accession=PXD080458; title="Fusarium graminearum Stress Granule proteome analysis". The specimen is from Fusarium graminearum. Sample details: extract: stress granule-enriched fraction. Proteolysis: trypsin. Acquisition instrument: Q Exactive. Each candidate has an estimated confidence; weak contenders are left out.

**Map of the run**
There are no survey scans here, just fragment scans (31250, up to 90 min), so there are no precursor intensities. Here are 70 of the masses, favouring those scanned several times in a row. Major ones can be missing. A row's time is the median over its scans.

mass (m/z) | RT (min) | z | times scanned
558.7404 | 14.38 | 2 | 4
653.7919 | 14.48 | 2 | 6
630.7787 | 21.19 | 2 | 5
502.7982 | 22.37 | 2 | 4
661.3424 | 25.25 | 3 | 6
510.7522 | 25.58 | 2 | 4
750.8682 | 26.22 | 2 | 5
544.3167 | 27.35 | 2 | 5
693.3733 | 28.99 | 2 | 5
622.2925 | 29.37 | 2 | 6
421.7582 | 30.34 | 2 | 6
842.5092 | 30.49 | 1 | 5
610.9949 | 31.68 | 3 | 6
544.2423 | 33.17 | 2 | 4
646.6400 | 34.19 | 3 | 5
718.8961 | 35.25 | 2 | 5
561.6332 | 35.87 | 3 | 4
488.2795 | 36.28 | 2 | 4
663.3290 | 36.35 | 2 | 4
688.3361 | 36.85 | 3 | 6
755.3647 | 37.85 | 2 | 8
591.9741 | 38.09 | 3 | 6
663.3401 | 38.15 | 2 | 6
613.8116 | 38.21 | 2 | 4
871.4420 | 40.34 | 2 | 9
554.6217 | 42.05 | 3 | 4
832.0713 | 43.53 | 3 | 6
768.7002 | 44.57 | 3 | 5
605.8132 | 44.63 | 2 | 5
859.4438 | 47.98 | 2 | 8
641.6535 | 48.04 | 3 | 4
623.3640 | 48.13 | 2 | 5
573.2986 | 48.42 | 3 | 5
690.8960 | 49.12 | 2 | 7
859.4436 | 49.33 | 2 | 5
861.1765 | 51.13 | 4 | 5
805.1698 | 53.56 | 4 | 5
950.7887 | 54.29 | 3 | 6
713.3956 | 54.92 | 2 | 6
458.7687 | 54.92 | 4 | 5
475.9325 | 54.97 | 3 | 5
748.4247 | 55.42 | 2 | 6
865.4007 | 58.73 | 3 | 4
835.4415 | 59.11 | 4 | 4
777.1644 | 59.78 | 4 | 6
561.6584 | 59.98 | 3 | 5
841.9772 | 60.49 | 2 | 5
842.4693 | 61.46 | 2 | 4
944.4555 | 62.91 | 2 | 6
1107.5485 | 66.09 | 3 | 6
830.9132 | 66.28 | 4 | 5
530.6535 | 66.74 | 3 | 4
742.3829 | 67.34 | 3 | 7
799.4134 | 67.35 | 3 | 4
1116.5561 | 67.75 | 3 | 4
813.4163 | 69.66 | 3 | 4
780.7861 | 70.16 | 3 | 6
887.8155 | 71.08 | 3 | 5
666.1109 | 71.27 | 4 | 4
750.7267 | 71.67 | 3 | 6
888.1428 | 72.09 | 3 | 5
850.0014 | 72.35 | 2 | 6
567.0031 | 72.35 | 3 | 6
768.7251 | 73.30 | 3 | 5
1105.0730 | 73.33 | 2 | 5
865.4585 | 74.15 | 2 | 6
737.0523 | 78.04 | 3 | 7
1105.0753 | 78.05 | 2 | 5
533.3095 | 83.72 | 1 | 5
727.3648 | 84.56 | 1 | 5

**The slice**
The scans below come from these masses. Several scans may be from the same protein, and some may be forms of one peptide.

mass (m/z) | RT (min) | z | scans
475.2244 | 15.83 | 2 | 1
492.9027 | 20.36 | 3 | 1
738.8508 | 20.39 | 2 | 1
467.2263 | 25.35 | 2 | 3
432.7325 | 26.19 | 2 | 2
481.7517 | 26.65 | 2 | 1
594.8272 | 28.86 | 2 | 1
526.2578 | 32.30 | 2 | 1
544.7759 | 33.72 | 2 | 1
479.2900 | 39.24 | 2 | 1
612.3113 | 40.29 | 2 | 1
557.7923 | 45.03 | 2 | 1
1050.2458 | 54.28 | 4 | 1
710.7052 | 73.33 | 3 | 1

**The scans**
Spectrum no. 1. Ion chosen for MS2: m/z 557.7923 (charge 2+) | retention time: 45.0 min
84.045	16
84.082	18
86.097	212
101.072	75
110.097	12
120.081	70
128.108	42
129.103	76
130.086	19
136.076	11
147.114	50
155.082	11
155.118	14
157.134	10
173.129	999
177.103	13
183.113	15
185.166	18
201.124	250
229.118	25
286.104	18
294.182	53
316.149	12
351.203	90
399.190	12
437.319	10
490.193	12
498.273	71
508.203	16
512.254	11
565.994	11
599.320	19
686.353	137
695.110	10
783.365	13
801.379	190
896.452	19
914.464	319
Likeliest peptide: TVIDSTFGFK - near certain, 99%
Labelled peaks: imm(K-NH3) = 84.082, imm(L/I) = 86.097, imm(F) = 120.081, y1-H2O = 129.103, y1-NH3 = 130.086, y1 = 147.114, a2 = 173.129, b2-H2O = 183.113, b2 = 201.124, internal-ID = 229.118, y2 = 294.182, internal-IDS = 316.149, y3 = 351.203, y4 = 498.273, y5 = 599.320, y6 = 686.353, y7-H2O = 783.365, y7 = 801.379, y8-H2O = 896.452, y8 = 914.464

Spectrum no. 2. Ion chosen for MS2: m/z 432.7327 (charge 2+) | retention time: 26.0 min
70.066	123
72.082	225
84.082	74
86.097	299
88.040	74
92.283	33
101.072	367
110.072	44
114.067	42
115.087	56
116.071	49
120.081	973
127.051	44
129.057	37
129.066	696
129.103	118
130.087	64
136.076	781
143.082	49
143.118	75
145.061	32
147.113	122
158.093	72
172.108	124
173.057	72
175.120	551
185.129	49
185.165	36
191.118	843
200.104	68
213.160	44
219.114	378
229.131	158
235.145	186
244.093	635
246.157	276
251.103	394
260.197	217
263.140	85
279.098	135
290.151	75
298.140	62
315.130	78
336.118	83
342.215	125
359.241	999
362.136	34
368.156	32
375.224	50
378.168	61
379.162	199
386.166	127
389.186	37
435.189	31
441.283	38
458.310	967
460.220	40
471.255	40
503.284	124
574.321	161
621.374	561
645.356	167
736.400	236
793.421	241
Likeliest peptide: AGDYVLAR - near certain, 99%
Labelled peaks: imm(V) = 72.082, imm(L/I) = 86.097, imm(D) = 88.040, a2 = 101.072, b2 = 129.066, imm(Y) = 136.076, internal-GD-CO = 145.061, y1-NH3 = 158.093, internal-GD = 173.057, y1 = 175.120, internal-LA = 185.129, internal-VL-CO = 185.165, internal-VL = 213.160, y2-NH3 = 229.131, internal-YV-CO = 235.145, b3 = 244.093, y2 = 246.157, internal-DY-CO = 251.103, internal-YV = 263.140, internal-DY = 279.098, internal-GDY = 336.118, y3-NH3 = 342.215, y3 = 359.241, internal-DYV = 378.168, internal-GDYV = 435.189, y4-NH3 = 441.283, y4 = 458.310, y5 = 621.374, y6 = 736.400, y7 = 793.421

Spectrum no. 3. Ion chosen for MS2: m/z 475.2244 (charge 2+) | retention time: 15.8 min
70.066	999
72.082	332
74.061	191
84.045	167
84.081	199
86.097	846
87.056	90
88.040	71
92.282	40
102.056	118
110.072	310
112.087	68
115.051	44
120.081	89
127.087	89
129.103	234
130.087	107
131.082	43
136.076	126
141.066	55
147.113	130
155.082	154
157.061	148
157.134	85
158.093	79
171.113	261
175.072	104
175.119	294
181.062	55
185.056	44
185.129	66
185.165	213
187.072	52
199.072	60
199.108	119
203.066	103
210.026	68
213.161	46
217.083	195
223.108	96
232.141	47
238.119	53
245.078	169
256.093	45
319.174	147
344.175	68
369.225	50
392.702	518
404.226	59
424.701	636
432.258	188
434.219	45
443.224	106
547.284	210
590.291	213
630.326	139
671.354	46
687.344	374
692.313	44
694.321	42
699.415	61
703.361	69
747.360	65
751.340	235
Likeliest peptide: TPGM[Oxidation]DLSGR - near certain, 99%
Labelled peaks: imm(P) = 70.066, a1 = 74.061, imm(L/I) = 86.097, imm(D) = 88.040, imm(R-NH3) = 112.087, internal-PG-CO = 127.087, internal-PG = 155.082, y1-NH3 = 158.093, a2 = 171.113, y1 = 175.119, b2 = 199.108, y2 = 232.141, b3-H2O = 238.119, y3 = 319.174, y8-CH4SO(2+) = 392.702, y8(2+) = 424.701, y4 = 432.258, precursor-CH4SO(2+) = 443.224, y5 = 547.284, y6-CH4SO = 630.326, y7-CH4SO = 687.344, y6 = 694.321, y7 = 751.340

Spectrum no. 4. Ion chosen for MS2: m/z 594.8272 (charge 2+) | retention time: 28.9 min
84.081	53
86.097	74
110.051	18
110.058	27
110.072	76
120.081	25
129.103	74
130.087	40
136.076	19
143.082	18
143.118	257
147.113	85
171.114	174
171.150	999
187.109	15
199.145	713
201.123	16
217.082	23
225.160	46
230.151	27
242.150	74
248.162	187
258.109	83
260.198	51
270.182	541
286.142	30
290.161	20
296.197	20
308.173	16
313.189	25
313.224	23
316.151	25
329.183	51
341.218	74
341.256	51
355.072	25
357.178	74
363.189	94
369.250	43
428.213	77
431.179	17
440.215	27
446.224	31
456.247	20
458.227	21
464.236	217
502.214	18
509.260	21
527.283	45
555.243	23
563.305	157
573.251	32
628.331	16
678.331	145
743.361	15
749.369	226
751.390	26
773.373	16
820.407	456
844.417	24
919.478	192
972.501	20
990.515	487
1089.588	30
Likeliest peptide: VVAVAADVTDTK - near certain, 99%
Labelled peaks: imm(K-NH3) = 84.081, y1-H2O = 129.103, y1-NH3 = 130.087, internal-AA = 143.082, internal-VA-CO = 143.118, y1 = 147.113, internal-VA = 171.114, a2 = 171.150, b2 = 199.145, internal-VT = 201.123, internal-TD = 217.082, y2-H2O = 230.151, internal-AVA = 242.150, y2 = 248.162, internal-AAD = 258.109, b3 = 270.182, internal-ADV = 286.142, internal-AVAA = 313.189, internal-DVT = 316.151, internal-VAVA = 341.218, a4 = 341.256, internal-VAAD = 357.178, y3 = 363.189, b4 = 369.250, internal-DVTD = 431.179, y4-H2O = 446.224, y4 = 464.236, y5 = 563.305, y6 = 678.331, y7 = 749.369, y8 = 820.407, y9 = 919.478, y10-H2O = 972.501, y10 = 990.515, y11 = 1089.588

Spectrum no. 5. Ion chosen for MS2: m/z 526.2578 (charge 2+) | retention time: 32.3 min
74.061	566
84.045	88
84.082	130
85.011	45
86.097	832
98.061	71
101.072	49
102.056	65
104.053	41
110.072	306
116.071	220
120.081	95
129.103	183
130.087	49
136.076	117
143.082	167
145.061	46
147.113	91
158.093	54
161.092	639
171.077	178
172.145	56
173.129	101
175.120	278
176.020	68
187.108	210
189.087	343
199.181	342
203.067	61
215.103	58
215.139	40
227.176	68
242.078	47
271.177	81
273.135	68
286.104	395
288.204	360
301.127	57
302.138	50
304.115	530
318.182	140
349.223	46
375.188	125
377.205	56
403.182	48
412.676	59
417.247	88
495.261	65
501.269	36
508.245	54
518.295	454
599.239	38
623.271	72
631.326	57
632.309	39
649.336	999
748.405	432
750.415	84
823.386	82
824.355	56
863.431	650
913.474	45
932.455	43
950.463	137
Likeliest peptide: TSDVMTELR - near certain, 99%
Labelled peaks: a1 = 74.061, imm(E-H2O) = 84.045, imm(L/I) = 86.097, imm(E) = 102.056, imm(M) = 104.053, y1-NH3 = 158.093, a2 = 161.092, b2-H2O = 171.077, y1 = 175.120, internal-DV-CO = 187.108, b2 = 189.087, internal-SD = 203.067, internal-DV = 215.103, y2-NH3 = 271.177, b3-H2O = 286.104, y2 = 288.204, internal-SDV = 302.138, b3 = 304.115, a4 = 375.188, b4 = 403.182, y3 = 417.247, y4-NH3 = 501.269, y4 = 518.295, y5-H2O = 631.326, y5-NH3 = 632.309, y5 = 649.336, y6 = 748.405, y7 = 863.431, y8-H2O = 932.455, y8 = 950.463

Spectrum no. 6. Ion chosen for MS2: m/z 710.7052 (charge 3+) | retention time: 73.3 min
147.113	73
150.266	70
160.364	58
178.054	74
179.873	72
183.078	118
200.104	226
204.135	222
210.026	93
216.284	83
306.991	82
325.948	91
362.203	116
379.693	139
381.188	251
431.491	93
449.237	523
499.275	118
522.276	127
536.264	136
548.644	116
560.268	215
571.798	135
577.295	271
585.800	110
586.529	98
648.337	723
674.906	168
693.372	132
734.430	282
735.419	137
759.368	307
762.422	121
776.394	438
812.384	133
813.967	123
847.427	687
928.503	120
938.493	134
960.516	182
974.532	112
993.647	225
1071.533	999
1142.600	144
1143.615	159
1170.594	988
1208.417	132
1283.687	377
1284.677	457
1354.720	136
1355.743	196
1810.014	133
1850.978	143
Likeliest peptide: no peptide assigned

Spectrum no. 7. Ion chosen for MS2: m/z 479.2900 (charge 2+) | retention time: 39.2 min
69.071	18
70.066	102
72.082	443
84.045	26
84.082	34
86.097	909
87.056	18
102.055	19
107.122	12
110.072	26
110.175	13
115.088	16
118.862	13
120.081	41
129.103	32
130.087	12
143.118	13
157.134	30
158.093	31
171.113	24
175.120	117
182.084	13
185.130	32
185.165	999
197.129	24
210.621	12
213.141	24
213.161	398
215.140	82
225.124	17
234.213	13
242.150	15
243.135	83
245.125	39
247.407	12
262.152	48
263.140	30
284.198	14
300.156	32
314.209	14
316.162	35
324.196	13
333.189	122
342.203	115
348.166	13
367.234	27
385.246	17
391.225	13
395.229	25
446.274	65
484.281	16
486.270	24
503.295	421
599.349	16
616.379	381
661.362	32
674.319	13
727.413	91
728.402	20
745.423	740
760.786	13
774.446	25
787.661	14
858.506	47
Likeliest peptide: VIELGLASR - near certain, 99%
Labelled peaks: imm(V) = 72.082, imm(E-H2O) = 84.045, imm(L/I) = 86.097, imm(E) = 102.055, internal-LG-CO = 143.118, internal-LA-CO = 157.134, y1-NH3 = 158.093, internal-LG = 171.113, y1 = 175.120, internal-LA = 185.130, a2 = 185.165, b2 = 213.161, internal-IE-CO = 215.140, internal-IE-H2O = 225.124, internal-GLA = 242.150, internal-IE = 243.135, y2-NH3 = 245.125, y2 = 262.152, internal-LGL = 284.198, internal-ELG = 300.156, a3 = 314.209, y3-NH3 = 316.162, b3-H2O = 324.196, y3 = 333.189, b3 = 342.203, y4 = 446.274, y5-NH3 = 486.270, y5 = 503.295, y6-NH3 = 599.349, y6 = 616.379, y7-H2O = 727.413, y7-NH3 = 728.402, y7 = 745.423, y8 = 858.506

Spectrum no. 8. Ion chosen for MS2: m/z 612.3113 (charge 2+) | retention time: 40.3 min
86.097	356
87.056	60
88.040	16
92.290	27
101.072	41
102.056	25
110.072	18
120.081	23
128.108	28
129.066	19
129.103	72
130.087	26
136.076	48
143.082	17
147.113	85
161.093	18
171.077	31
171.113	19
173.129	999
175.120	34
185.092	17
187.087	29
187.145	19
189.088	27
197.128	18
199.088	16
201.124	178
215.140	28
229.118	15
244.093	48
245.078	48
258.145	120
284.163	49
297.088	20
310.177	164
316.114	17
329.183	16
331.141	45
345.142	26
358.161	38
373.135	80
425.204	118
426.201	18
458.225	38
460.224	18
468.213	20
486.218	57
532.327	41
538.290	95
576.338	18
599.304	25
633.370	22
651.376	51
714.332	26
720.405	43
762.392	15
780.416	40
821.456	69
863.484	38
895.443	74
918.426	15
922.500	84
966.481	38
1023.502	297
Likeliest peptide: SLGADEIIDYK - near certain, 99%
Labelled peaks: imm(L/I) = 86.097, imm(D) = 88.040, internal-GA-CO = 101.072, imm(E) = 102.056, internal-GA = 129.066, y1-H2O = 129.103, y1-NH3 = 130.087, imm(Y) = 136.076, y1 = 147.113, internal-LG = 171.113, a2 = 173.129, b2 = 201.124, internal-ID = 229.118, internal-GAD = 244.093, internal-DE = 245.078, b3 = 258.145, y2 = 310.177, internal-ADE = 316.114, b4 = 329.183, internal-DEI = 358.161, internal-GADE = 373.135, y3 = 425.204, b5-H2O = 426.201, y4 = 538.290, y5 = 651.376, y6 = 780.416, y7 = 895.443, y8 = 966.481, y9 = 1023.502

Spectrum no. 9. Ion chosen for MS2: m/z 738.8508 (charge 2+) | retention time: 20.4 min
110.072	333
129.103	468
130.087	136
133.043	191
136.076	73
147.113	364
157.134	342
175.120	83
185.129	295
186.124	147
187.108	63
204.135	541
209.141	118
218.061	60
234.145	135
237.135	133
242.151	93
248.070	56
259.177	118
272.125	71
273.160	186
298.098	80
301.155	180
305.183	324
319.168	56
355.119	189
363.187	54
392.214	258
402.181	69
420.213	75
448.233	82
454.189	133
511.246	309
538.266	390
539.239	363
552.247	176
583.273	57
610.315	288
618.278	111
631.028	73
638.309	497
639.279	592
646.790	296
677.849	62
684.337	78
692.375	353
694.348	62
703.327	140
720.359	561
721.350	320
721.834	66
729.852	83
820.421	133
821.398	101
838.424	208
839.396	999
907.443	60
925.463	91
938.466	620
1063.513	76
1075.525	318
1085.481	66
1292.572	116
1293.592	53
Likeliest peptide: ALGC[Carbamidomethyl]HVTVSC[Carbamidomethyl]STGK - near certain, 99%
Labelled peaks: imm(H) = 110.072, y1-H2O = 129.103, y1-NH3 = 130.087, imm(C(cam)) = 133.043, y1 = 147.113, a2 = 157.134, b2 = 185.129, y2-H2O = 186.124, y2-NH3 = 187.108, y2 = 204.135, internal-HV-CO = 209.141, internal-GC[Carbamidomethyl] = 218.061, internal-HV = 237.135, b3 = 242.151, internal-SC[Carbamidomethyl] = 248.070, internal-C[Carbamidomethyl]H = 298.098, y3 = 305.183, internal-GC[Carbamidomethyl]H = 355.119, y4 = 392.214, b4 = 402.181, internal-GC[Carbamidomethyl]HV = 454.189, a5 = 511.246, y10(2+) = 538.266, b5 = 539.239, y5 = 552.247, a6 = 610.315, y11(2+) = 618.278, b6 = 638.309, y6 = 639.279, y12(2+) = 646.790, y13(2+) = 703.327, b7-H2O = 721.350, precursor-H2O(2+) = 729.852, b8-H2O = 820.421, b8 = 838.424, y8 = 839.396, b9-H2O = 907.443, b9 = 925.463, y9 = 938.466, y10 = 1075.525, b10 = 1085.481, y12 = 1292.572

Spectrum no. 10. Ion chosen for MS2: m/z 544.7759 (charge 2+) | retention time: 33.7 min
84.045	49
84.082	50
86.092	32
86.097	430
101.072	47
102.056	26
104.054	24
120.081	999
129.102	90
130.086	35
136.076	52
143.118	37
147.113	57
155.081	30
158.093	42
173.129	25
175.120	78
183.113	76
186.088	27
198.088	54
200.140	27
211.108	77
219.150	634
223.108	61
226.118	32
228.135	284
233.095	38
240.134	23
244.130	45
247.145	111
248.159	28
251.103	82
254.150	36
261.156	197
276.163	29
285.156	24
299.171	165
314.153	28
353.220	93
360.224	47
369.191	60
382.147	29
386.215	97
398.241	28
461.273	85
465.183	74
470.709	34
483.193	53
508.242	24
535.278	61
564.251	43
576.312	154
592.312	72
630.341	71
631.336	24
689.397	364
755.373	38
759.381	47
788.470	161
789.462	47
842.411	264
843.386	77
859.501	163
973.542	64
Likeliest peptide: FVSYMTVNK - near certain, 99%
Labelled peaks: imm(K-NH3) = 84.082, imm(M) = 104.054, imm(F) = 120.081, y1-H2O = 129.102, y1-NH3 = 130.086, imm(Y) = 136.076, y1 = 147.113, a2 = 219.150, internal-SY-CO = 223.108, internal-MT = 233.095, y2-NH3 = 244.130, b2 = 247.145, internal-SY = 251.103, y2 = 261.156, y3 = 360.224, y6-H2O(2+) = 369.191, internal-SYM = 382.147, y4 = 461.273, internal-SYMT = 483.193, y5 = 592.312, y6 = 755.373, y7 = 842.411
Likely also present: LNAVLNSVTR [z=2] - y1 = 175.120, b2 = 228.135, b3 = 299.171, b4 = 398.241, y5 = 576.312, y6 = 689.397, y7 = 788.470, y8 = 859.501, y9 = 973.542

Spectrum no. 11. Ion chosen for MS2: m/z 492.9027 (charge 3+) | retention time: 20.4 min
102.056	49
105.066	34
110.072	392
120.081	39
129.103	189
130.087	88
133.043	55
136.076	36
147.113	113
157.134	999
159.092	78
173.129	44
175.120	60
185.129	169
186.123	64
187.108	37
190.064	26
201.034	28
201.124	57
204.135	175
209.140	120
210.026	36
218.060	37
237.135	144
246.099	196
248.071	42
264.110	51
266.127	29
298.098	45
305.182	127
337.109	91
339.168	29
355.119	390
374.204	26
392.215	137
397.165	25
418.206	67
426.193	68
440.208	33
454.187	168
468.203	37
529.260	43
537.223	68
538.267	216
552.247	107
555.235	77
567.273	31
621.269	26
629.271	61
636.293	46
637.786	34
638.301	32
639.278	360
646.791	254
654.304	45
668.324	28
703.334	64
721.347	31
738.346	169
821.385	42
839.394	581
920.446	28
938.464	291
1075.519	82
The same neutral mass as scan 9, in a different charge state and at about the same time. The peaks in common include that scan's y5, y6, y8, y9, y10, y10(2+), y12(2+) and y13(2+).
Likeliest peptide: ALGC[Carbamidomethyl]HVTVSC[Carbamidomethyl]STGK - near certain, 99%
Labelled peaks: imm(H) = 110.072, y1-H2O = 129.103, y1-NH3 = 130.087, imm(C(cam)) = 133.043, y1 = 147.113, a2 = 157.134, internal-VT-CO = 173.129, b2 = 185.129, y2-H2O = 186.123, y2-NH3 = 187.108, internal-GC[Carbamidomethyl]-CO = 190.064, internal-VT = 201.124, y2 = 204.135, internal-HV-CO = 209.140, internal-GC[Carbamidomethyl] = 218.060, internal-HV = 237.135, internal-SC[Carbamidomethyl] = 248.071, internal-C[Carbamidomethyl]H = 298.098, y3 = 305.182, internal-GC[Carbamidomethyl]H = 355.119, y4-H2O = 374.204, y4 = 392.215, internal-C[Carbamidomethyl]HV = 397.165, internal-GC[Carbamidomethyl]HV = 454.187, internal-LGC[Carbamidomethyl]H = 468.203, y10-H2O(2+) = 529.260, y10(2+) = 538.267, y5 = 552.247, y6-H2O = 621.269, y12-H2O(2+) = 637.786, y6 = 639.278, y12(2+) = 646.791, y13(2+) = 703.334, b7-H2O = 721.347, y7 = 738.346, y8-H2O = 821.385, y8 = 839.394, y9-H2O = 920.446, y9 = 938.464, y10 = 1075.519

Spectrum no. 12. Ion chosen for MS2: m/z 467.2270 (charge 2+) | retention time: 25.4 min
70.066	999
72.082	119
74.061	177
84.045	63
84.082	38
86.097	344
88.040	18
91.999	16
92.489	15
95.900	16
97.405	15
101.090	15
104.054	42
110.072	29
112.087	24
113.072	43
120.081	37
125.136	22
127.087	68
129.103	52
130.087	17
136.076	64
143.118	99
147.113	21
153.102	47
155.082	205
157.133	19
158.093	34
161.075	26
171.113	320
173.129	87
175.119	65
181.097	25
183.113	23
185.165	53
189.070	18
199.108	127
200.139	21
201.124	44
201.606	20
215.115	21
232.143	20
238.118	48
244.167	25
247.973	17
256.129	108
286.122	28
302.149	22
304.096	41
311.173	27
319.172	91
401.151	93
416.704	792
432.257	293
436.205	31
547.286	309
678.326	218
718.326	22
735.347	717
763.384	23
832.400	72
Against scan 3, this peptide measures about 15.99 Da lighter. Shared peaks include scan 3's b2, y1, y2, y3, y4 and y5. Shifted by that mass, divided by the ion's charge: scan 3's y6 to 678.326, y7 to 735.347, y8(2+) to 416.704.
Likeliest peptide: TPGMDLSGR - near certain, 99%
Labelled peaks: imm(P) = 70.066, a1 = 74.061, imm(L/I) = 86.097, imm(D) = 88.040, imm(M) = 104.054, imm(R-NH3) = 112.087, internal-PG-CO = 127.087, internal-PG = 155.082, y1-NH3 = 158.093, internal-GM-CO = 161.075, a2 = 171.113, internal-LS-CO = 173.129, y1 = 175.119, b2-H2O = 181.097, internal-LS-H2O = 183.113, internal-GM = 189.070, b2 = 199.108, internal-LS = 201.124, y2-NH3 = 215.115, y2 = 232.143, b3-H2O = 238.118, b3 = 256.129, internal-PGM = 286.122, y3-NH3 = 302.149, internal-GMD = 304.096, y3 = 319.172, internal-PGMD = 401.151, y8(2+) = 416.704, y4 = 432.257, y5 = 547.286, y6 = 678.326, y7-NH3 = 718.326, y7 = 735.347, y8 = 832.400

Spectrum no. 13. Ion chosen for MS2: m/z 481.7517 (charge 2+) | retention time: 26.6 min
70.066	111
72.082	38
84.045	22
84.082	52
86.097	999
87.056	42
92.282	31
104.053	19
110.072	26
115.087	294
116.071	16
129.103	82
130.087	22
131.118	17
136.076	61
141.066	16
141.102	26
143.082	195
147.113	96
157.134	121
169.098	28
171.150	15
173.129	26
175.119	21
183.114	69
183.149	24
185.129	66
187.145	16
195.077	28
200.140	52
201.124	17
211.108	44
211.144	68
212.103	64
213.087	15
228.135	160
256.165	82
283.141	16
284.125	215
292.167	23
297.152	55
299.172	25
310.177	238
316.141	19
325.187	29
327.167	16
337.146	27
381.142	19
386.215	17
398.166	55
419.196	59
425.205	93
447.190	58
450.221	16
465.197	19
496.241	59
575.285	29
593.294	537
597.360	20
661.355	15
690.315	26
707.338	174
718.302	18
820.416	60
Likeliest peptide: AALNPADYK - near certain, 99%
Labelled peaks: imm(P) = 70.066, imm(K-NH3) = 84.082, imm(L/I) = 86.097, imm(N) = 87.056, a2 = 115.087, y1-H2O = 129.103, y1-NH3 = 130.087, imm(Y) = 136.076, internal-PA-CO = 141.102, b2 = 143.082, y1 = 147.113, internal-AL-CO = 157.134, internal-PA = 169.098, internal-AL = 185.129, internal-LN-CO = 200.140, internal-NP = 212.103, internal-LN = 228.135, b3 = 256.165, internal-NPA = 283.141, internal-PAD = 284.125, y2-H2O = 292.167, y5(2+) = 297.152, internal-ALN = 299.172, y2 = 310.177, internal-LNP = 325.187, internal-NPAD = 398.166, y3 = 425.205, internal-PADY = 447.190, y4 = 496.241, y5-H2O = 575.285, y5 = 593.294, y6-NH3 = 690.315, y6 = 707.338, y7 = 820.416

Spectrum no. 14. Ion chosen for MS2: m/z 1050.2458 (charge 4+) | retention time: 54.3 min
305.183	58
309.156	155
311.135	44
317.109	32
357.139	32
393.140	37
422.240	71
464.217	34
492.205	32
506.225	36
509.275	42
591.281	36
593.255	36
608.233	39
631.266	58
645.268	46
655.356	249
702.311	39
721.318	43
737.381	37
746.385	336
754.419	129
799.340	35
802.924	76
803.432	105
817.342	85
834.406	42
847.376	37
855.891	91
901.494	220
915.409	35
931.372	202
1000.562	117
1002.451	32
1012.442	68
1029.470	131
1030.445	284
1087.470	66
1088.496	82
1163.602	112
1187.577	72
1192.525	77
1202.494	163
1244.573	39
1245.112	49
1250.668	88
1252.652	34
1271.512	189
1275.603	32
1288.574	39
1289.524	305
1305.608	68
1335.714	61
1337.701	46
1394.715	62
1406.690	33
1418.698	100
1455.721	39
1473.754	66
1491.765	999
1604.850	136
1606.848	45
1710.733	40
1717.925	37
Likeliest peptide: VFSHC[Carbamidomethyl]ADNVGDSPPNLYGASNDYLLPGSSYVFVGGHVSAK - near certain, 99%
Labelled peaks: y3 = 305.183, internal-PPN = 309.156, internal-SND = 317.109, internal-GDSP = 357.139, internal-NDY = 393.140, internal-PPNL = 422.240, internal-NDYL = 506.225, internal-YVFV = 509.275, internal-PGSSYV = 591.281, b5 = 631.266, b12(2+) = 645.268, y7 = 655.356, b6 = 702.311, y15(2+) = 746.385, y8 = 754.419, b15(2+) = 799.340, y16(2+) = 802.924, y16(2+) isotope = 803.432, b7 = 817.342, b16-NH3(2+) = 847.376, b16(2+) = 855.891, y9 = 901.494, b8 = 931.372, y10 = 1000.562, a9 = 1002.451, b9-H2O = 1012.442, b9 = 1030.445, b10 = 1087.470, y11 = 1163.602, b11 = 1202.494, y12 = 1250.668, b12-H2O = 1271.512, b24-H2O(2+) = 1288.574, b12 = 1289.524, y13 = 1337.701, y14 = 1394.715, y27(2+) = 1406.690, y15-H2O = 1473.754, y15 = 1491.765, y16 = 1604.850, b16 = 1710.733, y17 = 1717.925

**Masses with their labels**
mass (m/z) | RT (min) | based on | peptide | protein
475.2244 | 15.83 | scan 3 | TPGM[Oxidation]DLSGR | Enoyl reductase (ER) domain-containing protein (A0A9N8NJE2)
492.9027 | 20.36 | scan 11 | ALGC[Carbamidomethyl]HVTVSC[Carbamidomethyl]STGK | Enoyl reductase (ER) domain-containing protein (A0A9N8NJE2)
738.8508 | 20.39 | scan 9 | ALGC[Carbamidomethyl]HVTVSC[Carbamidomethyl]STGK | Enoyl reductase (ER) domain-containing protein (A0A9N8NJE2)
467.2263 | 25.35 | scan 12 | TPGMDLSGR | Enoyl reductase (ER) domain-containing protein (A0A9N8NJE2)
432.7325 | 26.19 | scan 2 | AGDYVLAR | Enoyl reductase (ER) domain-containing protein (A0A9N8NJE2)
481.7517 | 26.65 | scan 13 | AALNPADYK | Enoyl reductase (ER) domain-containing protein (A0A9N8NJE2)
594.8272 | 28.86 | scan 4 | VVAVAADVTDTK | Enoyl reductase (ER) domain-containing protein (A0A9N8NJE2)
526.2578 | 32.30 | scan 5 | TSDVMTELR | Enoyl reductase (ER) domain-containing protein (A0A9N8NJE2)
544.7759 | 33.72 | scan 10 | FVSYMTVNK | Enoyl reductase (ER) domain-containing protein (A0A9N8NJE2)
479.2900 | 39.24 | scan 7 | VIELGLASR | Enoyl reductase (ER) domain-containing protein (A0A9N8NJE2)
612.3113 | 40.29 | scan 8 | SLGADEIIDYK | Enoyl reductase (ER) domain-containing protein (A0A9N8NJE2)
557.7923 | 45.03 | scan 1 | TVIDSTFGFK | Enoyl reductase (ER) domain-containing protein (A0A9N8NJE2)
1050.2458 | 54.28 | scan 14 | VFSHC[Carbamidomethyl]ADNVGDSPPNLYGASNDYLLPGSSYVFVGGHVSAK | Enoyl reductase (ER) domain-containing protein (A0A9N8NJE2)
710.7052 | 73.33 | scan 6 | not assigned | -

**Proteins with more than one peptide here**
- Scans 1, 2, 3, 4, 5, 7, 8, 9, 10, 11, 12, 13 and 14: 11 peptides of Enoyl reductase (ER) domain-containing protein (MDCFG202_LOCUS25485, A0A9N8NJE2, Gibberella zeae). These scans cover residues 46-63, 71-99, 175-188, 194-213, 218-257, 279-287 and 305-314 of its 338 residues.